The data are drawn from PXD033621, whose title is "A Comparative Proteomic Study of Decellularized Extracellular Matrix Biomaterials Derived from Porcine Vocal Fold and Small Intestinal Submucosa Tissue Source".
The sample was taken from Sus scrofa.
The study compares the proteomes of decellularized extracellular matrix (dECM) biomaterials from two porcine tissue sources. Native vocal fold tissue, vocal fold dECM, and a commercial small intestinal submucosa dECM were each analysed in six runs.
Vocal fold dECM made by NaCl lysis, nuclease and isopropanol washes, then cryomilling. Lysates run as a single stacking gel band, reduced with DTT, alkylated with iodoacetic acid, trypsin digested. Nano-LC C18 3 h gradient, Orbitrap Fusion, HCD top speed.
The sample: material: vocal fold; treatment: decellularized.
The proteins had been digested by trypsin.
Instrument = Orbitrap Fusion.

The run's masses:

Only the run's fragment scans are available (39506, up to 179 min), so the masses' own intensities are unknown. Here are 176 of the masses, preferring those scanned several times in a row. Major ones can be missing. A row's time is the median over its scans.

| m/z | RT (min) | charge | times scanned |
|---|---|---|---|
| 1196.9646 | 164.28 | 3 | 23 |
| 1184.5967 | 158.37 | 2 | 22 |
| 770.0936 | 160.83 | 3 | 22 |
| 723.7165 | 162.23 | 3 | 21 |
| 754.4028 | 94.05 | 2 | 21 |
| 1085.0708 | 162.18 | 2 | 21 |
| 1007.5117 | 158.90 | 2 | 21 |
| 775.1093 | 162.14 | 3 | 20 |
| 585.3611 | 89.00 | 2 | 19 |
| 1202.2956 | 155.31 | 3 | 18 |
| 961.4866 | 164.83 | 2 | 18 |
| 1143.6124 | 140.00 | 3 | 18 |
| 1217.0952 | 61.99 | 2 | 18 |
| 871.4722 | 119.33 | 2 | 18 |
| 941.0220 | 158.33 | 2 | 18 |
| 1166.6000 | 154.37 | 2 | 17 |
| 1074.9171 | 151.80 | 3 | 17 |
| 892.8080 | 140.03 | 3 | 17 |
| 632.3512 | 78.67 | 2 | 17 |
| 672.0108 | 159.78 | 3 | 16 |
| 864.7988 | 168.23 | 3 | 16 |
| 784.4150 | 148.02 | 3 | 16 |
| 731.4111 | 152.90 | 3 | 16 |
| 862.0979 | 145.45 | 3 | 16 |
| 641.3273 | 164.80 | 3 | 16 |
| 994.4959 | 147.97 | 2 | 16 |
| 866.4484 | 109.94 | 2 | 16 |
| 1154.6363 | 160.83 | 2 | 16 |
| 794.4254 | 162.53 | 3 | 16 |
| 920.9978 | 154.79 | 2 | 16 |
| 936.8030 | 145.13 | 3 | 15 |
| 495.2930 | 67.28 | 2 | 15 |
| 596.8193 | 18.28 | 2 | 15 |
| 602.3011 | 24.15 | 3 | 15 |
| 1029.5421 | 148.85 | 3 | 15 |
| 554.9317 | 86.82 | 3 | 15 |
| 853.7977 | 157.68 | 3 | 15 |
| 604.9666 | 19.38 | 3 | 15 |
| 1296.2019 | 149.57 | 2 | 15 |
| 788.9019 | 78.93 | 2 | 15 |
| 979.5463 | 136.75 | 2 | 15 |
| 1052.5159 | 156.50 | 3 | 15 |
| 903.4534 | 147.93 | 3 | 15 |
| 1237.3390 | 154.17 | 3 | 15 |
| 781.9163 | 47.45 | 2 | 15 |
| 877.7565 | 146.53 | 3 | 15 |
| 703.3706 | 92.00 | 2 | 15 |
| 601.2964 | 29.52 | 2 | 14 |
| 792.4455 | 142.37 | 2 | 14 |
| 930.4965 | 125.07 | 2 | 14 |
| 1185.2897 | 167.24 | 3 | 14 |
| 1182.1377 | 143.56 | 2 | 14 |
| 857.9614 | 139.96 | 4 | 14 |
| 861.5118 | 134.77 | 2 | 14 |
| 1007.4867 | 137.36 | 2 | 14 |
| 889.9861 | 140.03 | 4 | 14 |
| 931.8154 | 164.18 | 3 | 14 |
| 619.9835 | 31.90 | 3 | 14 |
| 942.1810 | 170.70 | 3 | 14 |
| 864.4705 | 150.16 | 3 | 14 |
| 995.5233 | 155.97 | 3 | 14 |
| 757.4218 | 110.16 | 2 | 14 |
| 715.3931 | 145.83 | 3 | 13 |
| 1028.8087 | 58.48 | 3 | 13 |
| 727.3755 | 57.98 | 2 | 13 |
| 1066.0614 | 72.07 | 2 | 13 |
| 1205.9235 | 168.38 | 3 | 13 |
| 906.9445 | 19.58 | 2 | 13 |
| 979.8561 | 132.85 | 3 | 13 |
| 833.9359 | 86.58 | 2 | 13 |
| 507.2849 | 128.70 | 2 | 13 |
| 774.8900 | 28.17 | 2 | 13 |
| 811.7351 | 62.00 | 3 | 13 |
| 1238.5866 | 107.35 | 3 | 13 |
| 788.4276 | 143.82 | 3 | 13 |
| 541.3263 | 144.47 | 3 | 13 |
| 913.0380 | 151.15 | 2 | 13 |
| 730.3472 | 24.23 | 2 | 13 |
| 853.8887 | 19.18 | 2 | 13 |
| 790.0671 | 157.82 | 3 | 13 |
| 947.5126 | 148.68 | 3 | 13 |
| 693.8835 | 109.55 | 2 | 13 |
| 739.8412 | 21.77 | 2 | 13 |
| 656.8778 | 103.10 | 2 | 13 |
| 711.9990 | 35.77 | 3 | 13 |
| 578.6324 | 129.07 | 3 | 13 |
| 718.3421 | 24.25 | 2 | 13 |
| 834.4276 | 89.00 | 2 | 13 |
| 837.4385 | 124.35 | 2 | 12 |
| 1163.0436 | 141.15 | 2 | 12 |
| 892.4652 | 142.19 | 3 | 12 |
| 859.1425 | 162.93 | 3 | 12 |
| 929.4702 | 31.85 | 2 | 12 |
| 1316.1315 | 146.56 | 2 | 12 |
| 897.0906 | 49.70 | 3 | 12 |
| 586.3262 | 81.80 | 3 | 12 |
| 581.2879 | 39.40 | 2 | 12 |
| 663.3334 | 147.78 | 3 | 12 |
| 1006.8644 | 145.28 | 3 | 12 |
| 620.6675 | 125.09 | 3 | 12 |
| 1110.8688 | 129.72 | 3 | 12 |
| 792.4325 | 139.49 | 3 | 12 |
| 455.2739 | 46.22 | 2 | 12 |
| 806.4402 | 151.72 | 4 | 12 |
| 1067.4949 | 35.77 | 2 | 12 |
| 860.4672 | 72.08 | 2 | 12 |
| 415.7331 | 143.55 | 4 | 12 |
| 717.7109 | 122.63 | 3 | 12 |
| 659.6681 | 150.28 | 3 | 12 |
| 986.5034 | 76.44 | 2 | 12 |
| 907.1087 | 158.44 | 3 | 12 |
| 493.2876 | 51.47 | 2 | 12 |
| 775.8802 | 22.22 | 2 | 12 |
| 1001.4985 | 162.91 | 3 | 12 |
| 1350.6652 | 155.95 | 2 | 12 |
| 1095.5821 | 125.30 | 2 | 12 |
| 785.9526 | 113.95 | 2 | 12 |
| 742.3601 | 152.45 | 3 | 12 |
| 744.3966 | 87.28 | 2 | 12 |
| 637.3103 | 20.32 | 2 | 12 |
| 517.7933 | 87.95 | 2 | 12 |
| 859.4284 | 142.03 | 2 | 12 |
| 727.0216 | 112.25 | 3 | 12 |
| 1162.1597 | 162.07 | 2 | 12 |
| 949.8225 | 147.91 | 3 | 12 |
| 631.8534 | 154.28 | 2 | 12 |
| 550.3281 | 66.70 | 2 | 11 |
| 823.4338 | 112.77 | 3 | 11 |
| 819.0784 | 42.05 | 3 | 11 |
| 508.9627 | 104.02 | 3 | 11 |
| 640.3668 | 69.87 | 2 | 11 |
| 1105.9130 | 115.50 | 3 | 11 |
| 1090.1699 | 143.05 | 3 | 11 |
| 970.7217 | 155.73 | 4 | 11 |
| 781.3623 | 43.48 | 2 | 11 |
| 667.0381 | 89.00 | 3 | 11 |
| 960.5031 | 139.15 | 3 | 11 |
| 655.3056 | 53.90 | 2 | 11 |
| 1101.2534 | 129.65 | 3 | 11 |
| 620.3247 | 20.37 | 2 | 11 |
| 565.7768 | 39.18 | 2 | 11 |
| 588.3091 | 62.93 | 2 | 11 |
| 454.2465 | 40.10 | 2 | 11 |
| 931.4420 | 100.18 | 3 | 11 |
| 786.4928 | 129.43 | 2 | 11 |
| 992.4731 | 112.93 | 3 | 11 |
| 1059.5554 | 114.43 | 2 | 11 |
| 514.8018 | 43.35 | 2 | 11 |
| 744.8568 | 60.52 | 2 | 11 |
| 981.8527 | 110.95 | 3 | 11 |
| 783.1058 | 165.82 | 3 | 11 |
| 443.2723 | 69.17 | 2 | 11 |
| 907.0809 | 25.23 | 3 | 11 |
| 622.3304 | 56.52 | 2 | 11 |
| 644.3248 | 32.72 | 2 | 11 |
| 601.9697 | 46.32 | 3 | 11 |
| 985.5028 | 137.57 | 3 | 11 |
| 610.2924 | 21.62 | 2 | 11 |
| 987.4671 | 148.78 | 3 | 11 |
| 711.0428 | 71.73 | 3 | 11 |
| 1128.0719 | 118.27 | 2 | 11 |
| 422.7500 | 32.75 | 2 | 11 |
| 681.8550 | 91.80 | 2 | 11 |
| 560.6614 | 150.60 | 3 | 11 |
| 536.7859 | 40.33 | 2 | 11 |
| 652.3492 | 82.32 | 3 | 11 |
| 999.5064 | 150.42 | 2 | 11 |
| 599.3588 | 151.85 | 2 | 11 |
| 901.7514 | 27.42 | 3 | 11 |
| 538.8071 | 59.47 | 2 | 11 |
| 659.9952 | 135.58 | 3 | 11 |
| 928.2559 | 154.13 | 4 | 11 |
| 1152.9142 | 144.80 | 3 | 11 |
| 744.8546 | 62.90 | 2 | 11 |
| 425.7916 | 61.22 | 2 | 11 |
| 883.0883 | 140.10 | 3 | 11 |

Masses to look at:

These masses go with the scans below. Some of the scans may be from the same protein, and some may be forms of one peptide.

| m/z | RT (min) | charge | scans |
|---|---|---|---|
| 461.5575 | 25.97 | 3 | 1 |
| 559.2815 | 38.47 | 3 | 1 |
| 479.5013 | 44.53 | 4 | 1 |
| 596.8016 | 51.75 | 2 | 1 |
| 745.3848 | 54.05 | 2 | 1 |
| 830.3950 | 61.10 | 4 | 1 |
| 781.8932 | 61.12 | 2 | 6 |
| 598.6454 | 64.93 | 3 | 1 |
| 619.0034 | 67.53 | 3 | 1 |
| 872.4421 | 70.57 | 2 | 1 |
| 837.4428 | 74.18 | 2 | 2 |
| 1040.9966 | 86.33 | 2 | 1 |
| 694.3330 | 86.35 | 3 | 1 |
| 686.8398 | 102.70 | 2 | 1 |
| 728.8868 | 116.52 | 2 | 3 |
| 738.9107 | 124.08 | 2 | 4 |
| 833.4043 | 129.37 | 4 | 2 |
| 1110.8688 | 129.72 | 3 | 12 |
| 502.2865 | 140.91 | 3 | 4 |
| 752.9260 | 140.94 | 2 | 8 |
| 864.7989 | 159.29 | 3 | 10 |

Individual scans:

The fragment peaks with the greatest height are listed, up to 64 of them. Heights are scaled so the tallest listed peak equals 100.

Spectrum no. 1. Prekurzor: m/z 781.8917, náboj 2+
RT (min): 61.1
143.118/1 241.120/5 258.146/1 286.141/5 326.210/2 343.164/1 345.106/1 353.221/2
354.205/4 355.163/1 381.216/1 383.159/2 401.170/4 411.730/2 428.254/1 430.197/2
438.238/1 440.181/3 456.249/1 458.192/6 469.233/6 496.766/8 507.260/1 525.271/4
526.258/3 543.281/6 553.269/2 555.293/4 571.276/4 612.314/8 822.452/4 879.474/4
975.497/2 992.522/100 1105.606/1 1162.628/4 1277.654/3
Proposed peptide: none found

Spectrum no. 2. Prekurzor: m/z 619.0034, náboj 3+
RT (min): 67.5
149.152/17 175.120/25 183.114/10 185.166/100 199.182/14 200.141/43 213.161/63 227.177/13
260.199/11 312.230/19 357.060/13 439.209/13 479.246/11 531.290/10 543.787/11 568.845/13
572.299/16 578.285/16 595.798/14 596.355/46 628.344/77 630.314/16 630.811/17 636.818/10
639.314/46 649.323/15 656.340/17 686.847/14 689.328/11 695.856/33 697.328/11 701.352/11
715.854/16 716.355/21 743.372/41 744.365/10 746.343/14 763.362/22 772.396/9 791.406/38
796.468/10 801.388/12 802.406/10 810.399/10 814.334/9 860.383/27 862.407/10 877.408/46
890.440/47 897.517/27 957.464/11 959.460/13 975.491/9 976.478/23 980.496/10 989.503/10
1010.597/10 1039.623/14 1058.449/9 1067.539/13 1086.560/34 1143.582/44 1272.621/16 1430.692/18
Proposed peptide: VIVISAEGPVFSSGHDLK
Probability correct: 99%
From: Enoyl-CoA hydratase domain-containing protein 3, mitochondrial (A0A8D1RLV1)
Assignments: 185.166 = a2, 213.161 = b2, 260.199 = y2, 312.230 = b3, 543.787 = y10^2, 572.299 = y11^2, 636.818 = y12^2, 639.314 = y6-17, 656.340 = y6, 715.854 = y14^2, 716.355 = y14^2+i, 743.372 = y7, 772.396 = y15^2, 890.440 = y8, 989.503 = y9, 1086.560 = y10, 1143.582 = y11, 1272.621 = y12, 1430.692 = y14

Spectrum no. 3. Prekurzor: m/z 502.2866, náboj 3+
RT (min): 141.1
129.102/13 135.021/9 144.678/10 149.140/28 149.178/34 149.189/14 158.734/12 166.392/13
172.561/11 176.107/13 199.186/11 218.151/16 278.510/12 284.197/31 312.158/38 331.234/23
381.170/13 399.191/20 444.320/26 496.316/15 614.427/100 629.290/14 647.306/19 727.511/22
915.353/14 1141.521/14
Proposed peptide: FTSPVDMLGILLAK
Probability correct: 90%
From: Nebulin isoform 3 (A0A481BBQ7)
Assignments: 129.102 = y1-18, 218.151 = y2, 284.197 = LGI internal, 312.158 = PVD internal, 331.234 = y3, 399.191 = SPVD internal, 444.320 = y4, 614.427 = y6, 629.290 = b6-18, 647.306 = b6, 727.511 = y7

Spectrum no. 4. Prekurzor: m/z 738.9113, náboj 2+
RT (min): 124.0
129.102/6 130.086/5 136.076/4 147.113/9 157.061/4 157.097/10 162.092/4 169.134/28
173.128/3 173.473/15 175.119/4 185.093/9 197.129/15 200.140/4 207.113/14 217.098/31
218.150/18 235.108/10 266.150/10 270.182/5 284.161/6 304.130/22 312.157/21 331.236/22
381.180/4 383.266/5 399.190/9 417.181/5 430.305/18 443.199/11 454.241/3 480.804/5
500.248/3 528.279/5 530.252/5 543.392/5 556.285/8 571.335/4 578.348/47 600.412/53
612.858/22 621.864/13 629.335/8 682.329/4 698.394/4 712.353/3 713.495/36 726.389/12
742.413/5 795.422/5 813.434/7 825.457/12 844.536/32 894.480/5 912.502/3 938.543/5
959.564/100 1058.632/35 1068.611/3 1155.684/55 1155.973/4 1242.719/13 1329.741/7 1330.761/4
Proposed peptide: FSSPVDMLGIVLAK
Probability correct: 99%
From: Nebulin isoform 3 (A0A481BBQ7)
Assignments: 129.102 = y1-18, 130.086 = y1-17, 147.113 = y1, 157.097 = SP-28 internal, 169.134 = PV-28 internal, 185.093 = SP internal, 197.129 = PV internal, 200.140 = y2-18, 207.113 = a2, 217.098 = b2-18, 218.150 = y2, 235.108 = b2, 266.150 = SPV-18 internal, 270.182 = GIV internal, 284.161 = SPV internal, 304.130 = b3-18, 312.157 = PVD internal, 331.236 = y3, 383.266 = LGIV internal, 399.190 = SPVD internal, 417.181 = DMLG internal, 430.305 = y4, 443.199 = PVDM internal, 500.248 = b5-18, 543.392 = y5, 556.285 = PVDML internal, 578.348 = y11^2, 600.412 = y6, 612.858 = y12-18^2, 621.864 = y12^2, 713.495 = y7, 844.536 = y8, 959.564 = y9, 1058.632 = y10, 1155.684 = y11, 1242.719 = y12, 1329.741 = y13

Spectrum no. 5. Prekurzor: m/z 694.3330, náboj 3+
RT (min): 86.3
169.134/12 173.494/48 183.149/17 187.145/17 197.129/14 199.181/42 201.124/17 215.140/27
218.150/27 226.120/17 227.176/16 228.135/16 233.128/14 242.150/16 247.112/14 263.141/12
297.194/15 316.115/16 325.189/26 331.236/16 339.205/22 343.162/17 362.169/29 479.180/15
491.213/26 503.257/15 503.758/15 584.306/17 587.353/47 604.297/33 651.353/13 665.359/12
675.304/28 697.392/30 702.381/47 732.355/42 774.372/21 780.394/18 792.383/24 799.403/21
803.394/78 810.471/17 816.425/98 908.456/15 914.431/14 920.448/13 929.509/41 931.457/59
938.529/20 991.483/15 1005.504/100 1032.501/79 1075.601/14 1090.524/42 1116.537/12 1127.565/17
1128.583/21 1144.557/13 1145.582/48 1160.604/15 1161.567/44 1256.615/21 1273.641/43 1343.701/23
Proposed peptide: LTYDEAVQAC(+58.01)LNDGAQIAK
Probability correct: 99%
From: Hyaluronan and proteoglycan link protein 1 (HAPLN1, P10859)
Assignments: 187.145 = a2, 197.129 = b2-18, 201.124 = y2-17, 215.140 = b2, 218.150 = y2, 316.115 = DEA internal, 331.236 = y3, 343.162 = LND internal, 479.180 = YDEA internal, 587.353 = y6, 675.304 = b6-18, 702.381 = y7, 774.372 = b7-18, 792.383 = b7, 799.403 = y8-17, 816.425 = y8, 920.448 = b8, 929.509 = y9, 991.483 = b9, 1090.524 = y10, 1161.567 = y11

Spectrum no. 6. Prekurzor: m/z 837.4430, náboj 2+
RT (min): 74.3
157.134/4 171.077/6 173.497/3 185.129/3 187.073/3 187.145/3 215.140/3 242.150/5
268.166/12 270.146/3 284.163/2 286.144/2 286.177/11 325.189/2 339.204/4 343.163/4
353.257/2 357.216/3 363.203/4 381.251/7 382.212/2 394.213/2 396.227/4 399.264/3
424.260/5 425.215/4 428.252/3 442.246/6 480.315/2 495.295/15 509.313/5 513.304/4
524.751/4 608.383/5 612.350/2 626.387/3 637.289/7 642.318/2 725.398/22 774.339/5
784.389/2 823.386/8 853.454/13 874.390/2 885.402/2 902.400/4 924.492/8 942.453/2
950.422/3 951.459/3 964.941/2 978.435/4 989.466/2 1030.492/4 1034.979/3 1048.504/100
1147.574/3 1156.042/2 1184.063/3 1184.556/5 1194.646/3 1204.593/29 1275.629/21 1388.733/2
Proposed peptide: AITIAGVPQSVTEC(+58.01)VK
Probability correct: 99%
From: Poly(rC) binding protein 1 (PCBP1, A0A8D1RAQ4)
Assignments: 157.134 = a2, 185.129 = b2, 187.145 = IT-28 internal, 215.140 = IT internal, 242.150 = IAG internal, 268.166 = b3-18, 286.177 = b3, 325.189 = VPQ internal, 381.251 = b4-18, 382.212 = GVPQ internal, 399.264 = b4, 509.313 = b6-18, 524.751 = y9^2, 608.383 = b7-18, 626.387 = b7, 637.289 = y5, 823.386 = y7, 951.459 = y8, 1030.492 = y9-18, 1048.504 = y9, 1147.574 = y10, 1204.593 = y11, 1275.629 = y12, 1388.733 = y13

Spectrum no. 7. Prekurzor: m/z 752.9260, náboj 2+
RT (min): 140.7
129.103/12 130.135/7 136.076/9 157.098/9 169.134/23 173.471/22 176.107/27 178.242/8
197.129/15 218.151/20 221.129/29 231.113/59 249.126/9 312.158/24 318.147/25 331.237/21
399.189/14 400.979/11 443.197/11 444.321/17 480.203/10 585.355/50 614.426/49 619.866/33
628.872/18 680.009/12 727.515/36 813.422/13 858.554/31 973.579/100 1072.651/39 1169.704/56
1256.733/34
The same neutral mass as scan 3, at another charge and at about the same time. The peaks in common include that scan's y2, y3, y4, y6 and y7.
Proposed peptide: FTSPVDMLGILLAK
Probability correct: 99%
From: Nebulin isoform 3 (A0A481BBQ7)
Assignments: 129.103 = y1-18, 169.134 = PV-28 internal, 197.129 = PV internal, 218.151 = y2, 221.129 = a2, 231.113 = b2-18, 249.126 = b2, 312.158 = PVD internal, 318.147 = b3-18, 331.237 = y3, 399.189 = SPVD internal, 443.197 = PVDM internal, 444.321 = y4, 585.355 = y11^2, 614.426 = y6, 619.866 = y12-18^2, 628.872 = y12^2, 727.515 = y7, 858.554 = y8, 973.579 = y9, 1072.651 = y10, 1169.704 = y11, 1256.733 = y12

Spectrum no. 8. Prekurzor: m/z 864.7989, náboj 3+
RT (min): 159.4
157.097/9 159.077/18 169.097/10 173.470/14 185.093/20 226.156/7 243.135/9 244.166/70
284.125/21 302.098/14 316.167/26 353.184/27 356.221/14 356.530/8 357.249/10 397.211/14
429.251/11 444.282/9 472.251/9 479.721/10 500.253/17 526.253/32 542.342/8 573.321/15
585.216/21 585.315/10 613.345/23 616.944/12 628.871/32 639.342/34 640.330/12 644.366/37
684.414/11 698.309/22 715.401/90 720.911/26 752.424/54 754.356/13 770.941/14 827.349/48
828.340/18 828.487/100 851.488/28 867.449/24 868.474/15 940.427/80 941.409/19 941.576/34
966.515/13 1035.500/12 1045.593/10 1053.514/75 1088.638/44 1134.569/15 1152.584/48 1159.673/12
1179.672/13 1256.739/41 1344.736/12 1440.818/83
Proposed peptide: unidentified

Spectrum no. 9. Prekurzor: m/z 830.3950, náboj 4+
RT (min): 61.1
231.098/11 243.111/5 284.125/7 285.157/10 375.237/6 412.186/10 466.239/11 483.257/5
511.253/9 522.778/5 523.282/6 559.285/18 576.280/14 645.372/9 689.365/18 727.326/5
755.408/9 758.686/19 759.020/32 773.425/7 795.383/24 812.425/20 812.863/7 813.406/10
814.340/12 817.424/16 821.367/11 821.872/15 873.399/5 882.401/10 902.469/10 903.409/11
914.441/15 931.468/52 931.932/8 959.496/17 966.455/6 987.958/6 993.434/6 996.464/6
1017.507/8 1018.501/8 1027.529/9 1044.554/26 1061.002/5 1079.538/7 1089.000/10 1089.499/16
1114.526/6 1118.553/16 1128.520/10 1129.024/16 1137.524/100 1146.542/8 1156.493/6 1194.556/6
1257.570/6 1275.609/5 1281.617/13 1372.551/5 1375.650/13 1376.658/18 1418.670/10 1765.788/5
Proposed peptide: KGNEFLQNIPGEQVSEEHYTDEQGNVVTR isolated at M+1
Probability correct: 85%
From: Ankyrin-1 (A0A8D1Q199)
Assignments: 243.111 = QN internal, 284.125 = PGE internal, 375.237 = y3, 412.186 = b4-17, 466.239 = b8^2, 511.253 = PGEQV internal, 522.778 = b9^2, 523.282 = b9^2+i, 576.280 = b5, 645.372 = y6, 689.365 = b6, 758.686 = y20^3, 759.020 = y20^3+i, 773.425 = y7, 812.425 = b15-18^2, 817.424 = b7, 873.399 = y15-18^2, 882.401 = y15^2, 902.469 = y8, 914.441 = b8-17, 931.468 = b8, 931.932 = y16^2, 1017.507 = y9, 1018.501 = y9+i, 1027.529 = b9-17, 1044.554 = b9, 1089.000 = y19^2, 1089.499 = y19^2+i, 1118.553 = y10, 1128.520 = y20-18^2, 1129.024 = y20-17^2, 1137.524 = y20^2, 1281.617 = y11, 1418.670 = y12

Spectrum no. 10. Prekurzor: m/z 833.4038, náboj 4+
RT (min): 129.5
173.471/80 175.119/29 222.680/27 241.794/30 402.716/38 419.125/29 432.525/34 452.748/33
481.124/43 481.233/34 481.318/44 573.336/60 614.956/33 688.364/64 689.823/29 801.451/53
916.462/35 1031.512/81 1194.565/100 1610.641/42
Proposed peptide: TEEKPIFSLDTVASAESMSIYDDIDADVLR
Probability correct: 60%
From: ATP synthase subunit gamma (ATP5F1C, A0A4X1T8N4), if the peptide is right
Assignments: 175.119 = y1, 573.336 = y5, 688.364 = y6, 801.451 = y7, 1031.512 = y9, 1194.565 = y10

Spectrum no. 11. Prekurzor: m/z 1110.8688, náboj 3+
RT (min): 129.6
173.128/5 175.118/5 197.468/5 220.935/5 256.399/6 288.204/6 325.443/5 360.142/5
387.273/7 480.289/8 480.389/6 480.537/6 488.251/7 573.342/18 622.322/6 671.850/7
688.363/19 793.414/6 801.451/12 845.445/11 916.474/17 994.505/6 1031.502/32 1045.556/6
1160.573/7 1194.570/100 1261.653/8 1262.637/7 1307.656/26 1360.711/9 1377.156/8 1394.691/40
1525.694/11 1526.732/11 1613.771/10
Proposed peptide: TEEKPIFSLDTVASAESMSIYDDIDADVLR
Probability correct: 99%
From: ATP synthase subunit gamma (ATP5F1C, A0A4X1T8N4)
Assignments: 175.118 = y1, 288.204 = y2, 360.142 = b3, 387.273 = y3, 573.342 = y5, 622.322 = b11-18^2, 671.850 = b12-18^2, 688.363 = y6, 801.451 = y7, 845.445 = b7, 916.474 = y8, 1031.502 = y9, 1045.556 = b9, 1160.573 = b10, 1194.570 = y10, 1261.653 = b11, 1307.656 = y11, 1360.711 = b12, 1394.691 = y12, 1525.694 = y13

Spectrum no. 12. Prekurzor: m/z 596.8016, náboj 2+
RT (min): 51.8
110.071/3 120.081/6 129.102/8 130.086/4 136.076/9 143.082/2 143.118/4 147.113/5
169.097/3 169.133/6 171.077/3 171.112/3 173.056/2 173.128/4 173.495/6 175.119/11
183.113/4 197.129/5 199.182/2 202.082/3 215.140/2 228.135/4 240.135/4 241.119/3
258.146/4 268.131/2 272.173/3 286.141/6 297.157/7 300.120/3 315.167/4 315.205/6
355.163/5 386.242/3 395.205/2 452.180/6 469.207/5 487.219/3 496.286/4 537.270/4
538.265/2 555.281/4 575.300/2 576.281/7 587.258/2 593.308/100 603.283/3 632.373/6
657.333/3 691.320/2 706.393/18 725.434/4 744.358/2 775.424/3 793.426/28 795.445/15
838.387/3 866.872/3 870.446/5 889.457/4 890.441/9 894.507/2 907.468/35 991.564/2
Proposed peptide: DGLNSLPTGYR
Probability correct: 99%
From: Nebulin isoform 3 (A0A481BBQ7)
Assignments: 136.076 = imm. Y, 143.118 = GL-28 internal, 171.112 = GL internal, 173.056 = b2, 175.119 = y1, 202.082 = NS internal, 228.135 = LN internal, 258.146 = a3, 268.131 = b3-18, 286.141 = b3, 297.157 = y5^2, 315.167 = LNS internal, 395.205 = y3, 469.207 = b5-18, 487.219 = b5, 575.300 = y5-18, 576.281 = y5-17, 593.308 = y5, 706.393 = y6, 793.426 = y7, 889.457 = y8-18, 890.441 = y8-17, 907.468 = y8

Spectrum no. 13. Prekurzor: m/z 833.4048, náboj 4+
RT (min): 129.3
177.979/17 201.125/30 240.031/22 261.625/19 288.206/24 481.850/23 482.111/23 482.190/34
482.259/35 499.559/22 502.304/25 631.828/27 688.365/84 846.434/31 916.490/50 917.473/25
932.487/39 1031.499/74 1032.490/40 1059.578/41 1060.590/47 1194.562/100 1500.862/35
The same neutral mass as scan 11, in a different charge state and at about the same time. Recurring here: that scan's y2, y6, y8, y9 and y10.
Proposed peptide: TEEKPIFSLDTVASAESMSIYDDIDADVLR
Probability correct: 60%
From: ATP synthase subunit gamma (ATP5F1C, A0A4X1T8N4), if the peptide is right
Assignments: 201.125 = SL internal, 288.206 = y2, 502.304 = y4, 688.365 = y6, 916.490 = y8, 932.487 = b8, 1031.499 = y9, 1194.562 = y10

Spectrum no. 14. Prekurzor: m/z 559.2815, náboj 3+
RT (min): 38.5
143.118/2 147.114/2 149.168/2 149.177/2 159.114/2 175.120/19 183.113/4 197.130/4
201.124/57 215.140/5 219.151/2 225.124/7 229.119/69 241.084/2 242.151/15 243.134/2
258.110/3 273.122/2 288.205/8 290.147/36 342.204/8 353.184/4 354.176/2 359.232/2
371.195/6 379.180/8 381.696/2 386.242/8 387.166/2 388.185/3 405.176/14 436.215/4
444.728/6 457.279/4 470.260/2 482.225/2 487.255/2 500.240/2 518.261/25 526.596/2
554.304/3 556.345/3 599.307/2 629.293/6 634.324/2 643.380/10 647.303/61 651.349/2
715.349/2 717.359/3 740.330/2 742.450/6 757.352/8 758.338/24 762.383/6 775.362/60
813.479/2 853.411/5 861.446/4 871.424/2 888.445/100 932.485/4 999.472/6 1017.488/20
Proposed peptide: no reliable match

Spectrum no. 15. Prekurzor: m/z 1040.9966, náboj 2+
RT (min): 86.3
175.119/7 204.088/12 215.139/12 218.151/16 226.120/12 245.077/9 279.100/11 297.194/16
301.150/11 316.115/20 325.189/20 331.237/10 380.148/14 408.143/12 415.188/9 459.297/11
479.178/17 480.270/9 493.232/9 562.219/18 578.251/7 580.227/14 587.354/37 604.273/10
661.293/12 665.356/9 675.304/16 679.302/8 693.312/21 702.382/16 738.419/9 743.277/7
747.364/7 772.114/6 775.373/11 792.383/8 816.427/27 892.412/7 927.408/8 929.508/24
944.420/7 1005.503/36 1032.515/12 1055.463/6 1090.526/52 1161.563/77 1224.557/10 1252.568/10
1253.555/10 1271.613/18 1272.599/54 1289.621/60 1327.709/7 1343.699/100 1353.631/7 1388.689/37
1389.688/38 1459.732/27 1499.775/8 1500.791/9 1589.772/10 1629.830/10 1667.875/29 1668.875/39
Same neutral mass as scan 5, at another charge and at about the same time. The peaks in common include that scan's y2, y3, y6, y7, y8, y9, y10 and y11.
Proposed peptide: LTYDEAVQAC(+58.01)LNDGAQIAK
Probability correct: 99%
From: Hyaluronan and proteoglycan link protein 1 (HAPLN1, P10859)
Assignments: 215.139 = b2, 218.151 = y2, 245.077 = DE internal, 279.100 = YD internal, 316.115 = DEA internal, 331.237 = y3, 380.148 = TYD internal, 408.143 = YDE internal, 415.188 = DEAV internal, 459.297 = y4, 479.178 = YDEA internal, 493.232 = b4, 587.354 = y6, 675.304 = b6-18, 693.312 = b6, 702.382 = y7, 792.383 = b7, 816.427 = y8, 929.508 = y9, 1090.526 = y10, 1161.563 = y11, 1271.613 = y12-18, 1272.599 = y12-17, 1289.621 = y12, 1388.689 = y13, 1389.688 = y13+i, 1459.732 = y14

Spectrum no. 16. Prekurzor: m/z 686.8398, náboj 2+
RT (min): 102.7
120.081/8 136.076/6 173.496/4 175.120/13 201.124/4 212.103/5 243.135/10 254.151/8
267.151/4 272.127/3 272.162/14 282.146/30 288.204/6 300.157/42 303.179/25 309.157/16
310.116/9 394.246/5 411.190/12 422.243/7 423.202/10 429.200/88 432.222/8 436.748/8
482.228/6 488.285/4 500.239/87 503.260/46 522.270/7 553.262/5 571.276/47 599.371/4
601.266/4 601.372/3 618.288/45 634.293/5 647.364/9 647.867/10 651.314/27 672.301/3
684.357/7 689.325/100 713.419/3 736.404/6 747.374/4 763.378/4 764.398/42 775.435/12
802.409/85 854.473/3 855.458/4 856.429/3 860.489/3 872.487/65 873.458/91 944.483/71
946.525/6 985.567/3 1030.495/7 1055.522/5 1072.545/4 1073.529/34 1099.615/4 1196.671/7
Proposed peptide: unassigned

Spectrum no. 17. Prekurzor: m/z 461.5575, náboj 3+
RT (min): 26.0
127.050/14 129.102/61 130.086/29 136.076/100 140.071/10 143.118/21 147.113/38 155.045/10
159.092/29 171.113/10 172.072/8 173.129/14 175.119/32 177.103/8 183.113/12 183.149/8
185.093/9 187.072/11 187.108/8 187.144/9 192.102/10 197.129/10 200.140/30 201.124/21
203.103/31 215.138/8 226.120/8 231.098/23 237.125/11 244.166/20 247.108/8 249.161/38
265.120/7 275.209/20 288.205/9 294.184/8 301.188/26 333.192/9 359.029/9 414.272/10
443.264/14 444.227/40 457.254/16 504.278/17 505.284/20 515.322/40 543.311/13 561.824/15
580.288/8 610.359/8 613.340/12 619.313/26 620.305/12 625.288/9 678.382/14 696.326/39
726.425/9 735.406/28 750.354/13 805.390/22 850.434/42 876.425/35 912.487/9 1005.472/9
Proposed peptide: LYTEAWDNDKK
Probability correct: 98%
From: Nebulin isoform 3 (A0A481BBQ7)
Assignments: 129.102 = y1-18, 130.086 = y1-17, 136.076 = imm. Y, 147.113 = y1, 159.092 = imm. W, 187.108 = y3-17^2, 249.161 = a2, 275.209 = y2, 504.278 = y4, 619.313 = y5, 805.390 = y6, 876.425 = y7, 1005.472 = y8

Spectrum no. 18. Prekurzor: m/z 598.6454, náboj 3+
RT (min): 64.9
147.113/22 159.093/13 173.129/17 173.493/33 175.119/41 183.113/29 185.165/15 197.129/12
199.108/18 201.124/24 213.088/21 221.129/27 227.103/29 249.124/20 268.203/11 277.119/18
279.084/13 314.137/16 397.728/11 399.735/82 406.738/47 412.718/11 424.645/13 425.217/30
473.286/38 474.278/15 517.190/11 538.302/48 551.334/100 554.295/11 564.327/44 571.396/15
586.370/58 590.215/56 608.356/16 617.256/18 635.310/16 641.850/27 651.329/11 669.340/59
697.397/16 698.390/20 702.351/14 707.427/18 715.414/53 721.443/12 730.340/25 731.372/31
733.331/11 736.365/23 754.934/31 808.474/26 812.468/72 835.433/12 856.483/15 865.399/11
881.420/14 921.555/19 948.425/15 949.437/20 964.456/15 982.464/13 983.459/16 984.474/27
Proposed peptide: TSVHIMPDTPEINLAR
Probability correct: 99%
From: Nebulin isoform 3 (A0A481BBQ7)
Assignments: 175.119 = y1, 314.137 = PDT internal, 397.728 = y7-18^2, 406.738 = y7^2, 425.217 = b4, 473.286 = y4, 538.302 = b5, 554.295 = y10-18^2, 586.370 = y5, 651.329 = b6-18, 669.340 = b6, 697.397 = y6-18, 698.390 = y6-17, 715.414 = y6, 812.468 = y7, 881.420 = b8, 964.456 = b9-18, 982.464 = b9

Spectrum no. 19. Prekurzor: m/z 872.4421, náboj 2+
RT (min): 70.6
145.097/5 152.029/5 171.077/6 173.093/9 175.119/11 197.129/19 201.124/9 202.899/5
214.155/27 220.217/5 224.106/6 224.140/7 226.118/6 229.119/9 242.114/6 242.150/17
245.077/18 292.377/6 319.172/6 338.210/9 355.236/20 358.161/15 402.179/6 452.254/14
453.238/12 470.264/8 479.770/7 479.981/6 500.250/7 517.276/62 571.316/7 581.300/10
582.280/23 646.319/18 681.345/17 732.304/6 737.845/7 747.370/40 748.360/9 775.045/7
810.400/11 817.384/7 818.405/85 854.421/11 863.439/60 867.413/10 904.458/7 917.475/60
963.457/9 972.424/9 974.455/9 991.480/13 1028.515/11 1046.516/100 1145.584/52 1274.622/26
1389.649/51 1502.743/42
Proposed peptide: QLLDEVEVATEPTGSR
Probability correct: 99%
From: Immunoglobulin binding protein 1 (IGBP1, A0A4X1VXZ5)
Assignments: 145.097 = AT-28 internal, 173.093 = AT internal, 175.119 = y1, 201.124 = LD-28 internal, 214.155 = a2, 224.140 = b2-18, 229.119 = LD internal, 242.150 = b2, 245.077 = DE internal, 319.172 = y3, 338.210 = b3-17, 355.236 = b3, 358.161 = LDE internal, 452.254 = b4-18, 453.238 = b4-17, 470.264 = b4, 500.250 = y5-17, 517.276 = y5, 581.300 = b5-18, 582.280 = b5-17, 646.319 = y6, 681.345 = b6-17, 747.370 = y7, 810.400 = b7-17, 818.405 = y8, 863.439 = p-18^2, 917.475 = y9, 1028.515 = y10-18, 1046.516 = y10, 1145.584 = y11, 1274.622 = y12, 1389.649 = y13, 1502.743 = y14

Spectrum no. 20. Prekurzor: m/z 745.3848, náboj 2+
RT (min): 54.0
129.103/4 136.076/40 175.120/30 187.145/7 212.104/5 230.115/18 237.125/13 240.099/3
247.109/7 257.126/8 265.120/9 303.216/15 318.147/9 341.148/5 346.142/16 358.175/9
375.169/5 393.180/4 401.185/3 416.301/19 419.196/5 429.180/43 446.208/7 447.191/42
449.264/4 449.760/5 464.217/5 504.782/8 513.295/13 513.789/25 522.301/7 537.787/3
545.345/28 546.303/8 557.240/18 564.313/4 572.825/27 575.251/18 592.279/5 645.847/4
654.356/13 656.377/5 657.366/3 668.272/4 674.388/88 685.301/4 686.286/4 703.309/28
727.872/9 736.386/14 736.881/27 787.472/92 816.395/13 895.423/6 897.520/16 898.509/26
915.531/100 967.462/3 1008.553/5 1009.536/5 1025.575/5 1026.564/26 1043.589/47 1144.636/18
Proposed peptide: (-17.03)-QAYTQQIEELKR
Probability correct: 99%
From: Myosin-2 (MYH2, Q9TV63)
Assignments: 136.076 = imm. Y, 175.120 = y1, 212.104 = TQ-18 internal, 230.115 = TQ internal, 237.125 = YT-28 internal, 247.109 = YT-18 internal, 257.126 = QQ internal, 265.120 = YT internal, 303.216 = y2, 318.147 = a3, 346.142 = b3, 358.175 = TQQ internal, 375.169 = YTQ-18 internal, 393.180 = YTQ internal, 416.301 = y3, 419.196 = a4, 429.180 = b4-18, 447.191 = b4, 449.264 = y7-18^2, 449.760 = y7-17^2, 464.217 = AYTQ internal, 513.295 = y8-18^2, 513.789 = y8-17^2, 522.301 = y8^2, 545.345 = y4, 557.240 = b5-18, 564.313 = y9-17^2, 572.825 = y9^2, 575.251 = b5, 645.847 = y10-17^2, 654.356 = y10^2, 656.377 = y5-18, 657.366 = y5-17, 674.388 = y5, 685.301 = b6-18, 686.286 = b6-17, 703.309 = b6, 736.386 = p-18^2, 736.881 = p-17^2, 787.472 = y6, 816.395 = b7, 897.520 = y7-18, 898.509 = y7-17, 915.531 = y7, 1025.575 = y8-18, 1026.564 = y8-17, 1043.589 = y8, 1144.636 = y9

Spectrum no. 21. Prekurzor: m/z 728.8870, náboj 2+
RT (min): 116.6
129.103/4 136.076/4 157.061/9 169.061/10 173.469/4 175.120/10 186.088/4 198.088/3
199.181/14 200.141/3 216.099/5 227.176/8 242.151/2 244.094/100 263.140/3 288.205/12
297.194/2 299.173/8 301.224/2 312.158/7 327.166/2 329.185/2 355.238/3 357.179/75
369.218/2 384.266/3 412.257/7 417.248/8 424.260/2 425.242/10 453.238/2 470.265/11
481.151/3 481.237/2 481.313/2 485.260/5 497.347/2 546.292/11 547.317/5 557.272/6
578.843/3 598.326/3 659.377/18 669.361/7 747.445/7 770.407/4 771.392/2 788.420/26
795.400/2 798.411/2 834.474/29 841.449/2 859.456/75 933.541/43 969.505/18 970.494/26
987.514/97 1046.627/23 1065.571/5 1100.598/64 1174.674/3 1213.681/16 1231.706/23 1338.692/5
Proposed peptide: LQDIQRRGGEER
Probability correct: 20%
Competing matches: DAGLLNQLQELDK (prob. 5%)
The fragments do not clearly separate these candidates.
From: Hypoxia-inducible factor 1-alpha inhibitor (HIF1AN, A0A8D0ZP85), if the peptide is right
Assignments, assuming the first: 175.120 = y1, 216.099 = QD-28 internal, 242.151 = b2, 244.094 = QD internal, 329.185 = a3, 357.179 = b3, 453.238 = b4-17, 470.265 = b4, 485.260 = y8-18^2, 598.326 = b5, 841.449 = y7-18, 859.456 = y7, 969.505 = y8-18, 970.494 = y8-17, 987.514 = y8, 1100.598 = y9
Looks chimeric with: LIGQIVSSITASLR (2+), giving 227.176 = b2, 288.205 = y2, 412.257 = b4, 747.445 = y7, 834.474 = y8, 933.541 = y9, 1046.627 = y10, 1231.706 = y12

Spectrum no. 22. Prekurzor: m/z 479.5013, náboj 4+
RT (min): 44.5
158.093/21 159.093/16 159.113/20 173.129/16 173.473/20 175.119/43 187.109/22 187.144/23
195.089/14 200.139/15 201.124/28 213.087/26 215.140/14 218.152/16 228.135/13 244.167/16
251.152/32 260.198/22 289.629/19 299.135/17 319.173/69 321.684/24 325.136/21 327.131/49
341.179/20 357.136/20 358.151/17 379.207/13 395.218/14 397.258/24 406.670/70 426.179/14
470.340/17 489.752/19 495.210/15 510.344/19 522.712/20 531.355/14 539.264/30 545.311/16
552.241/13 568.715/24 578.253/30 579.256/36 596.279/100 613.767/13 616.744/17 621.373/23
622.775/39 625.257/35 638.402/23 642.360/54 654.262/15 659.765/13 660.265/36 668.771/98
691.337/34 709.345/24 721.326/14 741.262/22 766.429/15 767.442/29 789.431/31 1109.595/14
Proposed peptide: GHYHTIPDNLEQLHLK
Probability correct: 99%
From: Nebulin isoform 3 (A0A481BBQ7)
Assignments: 195.089 = b2, 260.198 = y2, 289.629 = b5-18^2, 358.151 = b3, 397.258 = y3, 495.210 = b4, 510.344 = y4, 578.253 = b5-18, 621.373 = y5-17, 638.402 = y5, 691.337 = b6-18, 709.345 = b6, 767.442 = y6, 1109.595 = y9

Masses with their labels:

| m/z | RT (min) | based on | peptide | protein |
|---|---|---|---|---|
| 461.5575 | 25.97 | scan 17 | LYTEAWDNDKK | Nebulin isoform 3 (A0A481BBQ7) |
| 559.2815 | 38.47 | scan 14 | unlabelled | - |
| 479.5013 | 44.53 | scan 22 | GHYHTIPDNLEQLHLK | Nebulin isoform 3 (A0A481BBQ7) |
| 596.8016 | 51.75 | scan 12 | DGLNSLPTGYR | Nebulin isoform 3 (A0A481BBQ7) |
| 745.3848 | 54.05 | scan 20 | (-17.03)-QAYTQQIEELKR | MYH2 |
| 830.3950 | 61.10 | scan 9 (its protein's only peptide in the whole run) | KGNEFLQNIPGEQVSEEHYTDEQGNVVTR isolated at M+1 | Ankyrin-1 (A0A8D1Q199) (rests on one peptide) |
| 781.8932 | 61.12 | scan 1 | unlabelled | - |
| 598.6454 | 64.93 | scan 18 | TSVHIMPDTPEINLAR | Nebulin isoform 3 (A0A481BBQ7) |
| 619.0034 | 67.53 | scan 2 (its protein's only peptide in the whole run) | VIVISAEGPVFSSGHDLK | Enoyl-CoA hydratase domain-containing protein 3, mitochondrial (A0A8D1RLV1) (rests on one peptide) |
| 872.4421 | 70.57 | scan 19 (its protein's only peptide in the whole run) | QLLDEVEVATEPTGSR | IGBP1 (rests on one peptide) |
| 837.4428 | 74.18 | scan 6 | AITIAGVPQSVTEC(+58.01)VK | PCBP1 |
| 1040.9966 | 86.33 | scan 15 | LTYDEAVQAC(+58.01)LNDGAQIAK | HAPLN1 |
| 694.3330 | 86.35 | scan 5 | LTYDEAVQAC(+58.01)LNDGAQIAK | HAPLN1 |
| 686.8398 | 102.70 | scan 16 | unlabelled | - |
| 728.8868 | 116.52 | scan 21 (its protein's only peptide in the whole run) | LQDIQRRGGEER (only a guess) | HIF1AN, if the peptide is right (rests on one peptide) |
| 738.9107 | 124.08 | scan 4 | FSSPVDMLGIVLAK | Nebulin isoform 3 (A0A481BBQ7) |
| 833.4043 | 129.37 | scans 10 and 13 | TEEKPIFSLDTVASAESMSIYDDIDADVLR (uncertain) | ATP5F1C, if the peptide is right |
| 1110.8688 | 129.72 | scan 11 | TEEKPIFSLDTVASAESMSIYDDIDADVLR | ATP5F1C |
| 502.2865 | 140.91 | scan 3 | FTSPVDMLGILLAK | Nebulin isoform 3 (A0A481BBQ7) |
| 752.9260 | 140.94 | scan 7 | FTSPVDMLGILLAK | Nebulin isoform 3 (A0A481BBQ7) |
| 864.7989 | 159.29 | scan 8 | unlabelled | - |

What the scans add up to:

- Scans 3, 4, 7, 12, 17, 18 and 22: 6 peptides of Nebulin isoform 3 (A0A481BBQ7). These scans cover residues 2814-2827, 2936-2946, 3300-3313, 3918-3933, 4925-4935 and 5849-5864 of its 6704 residues.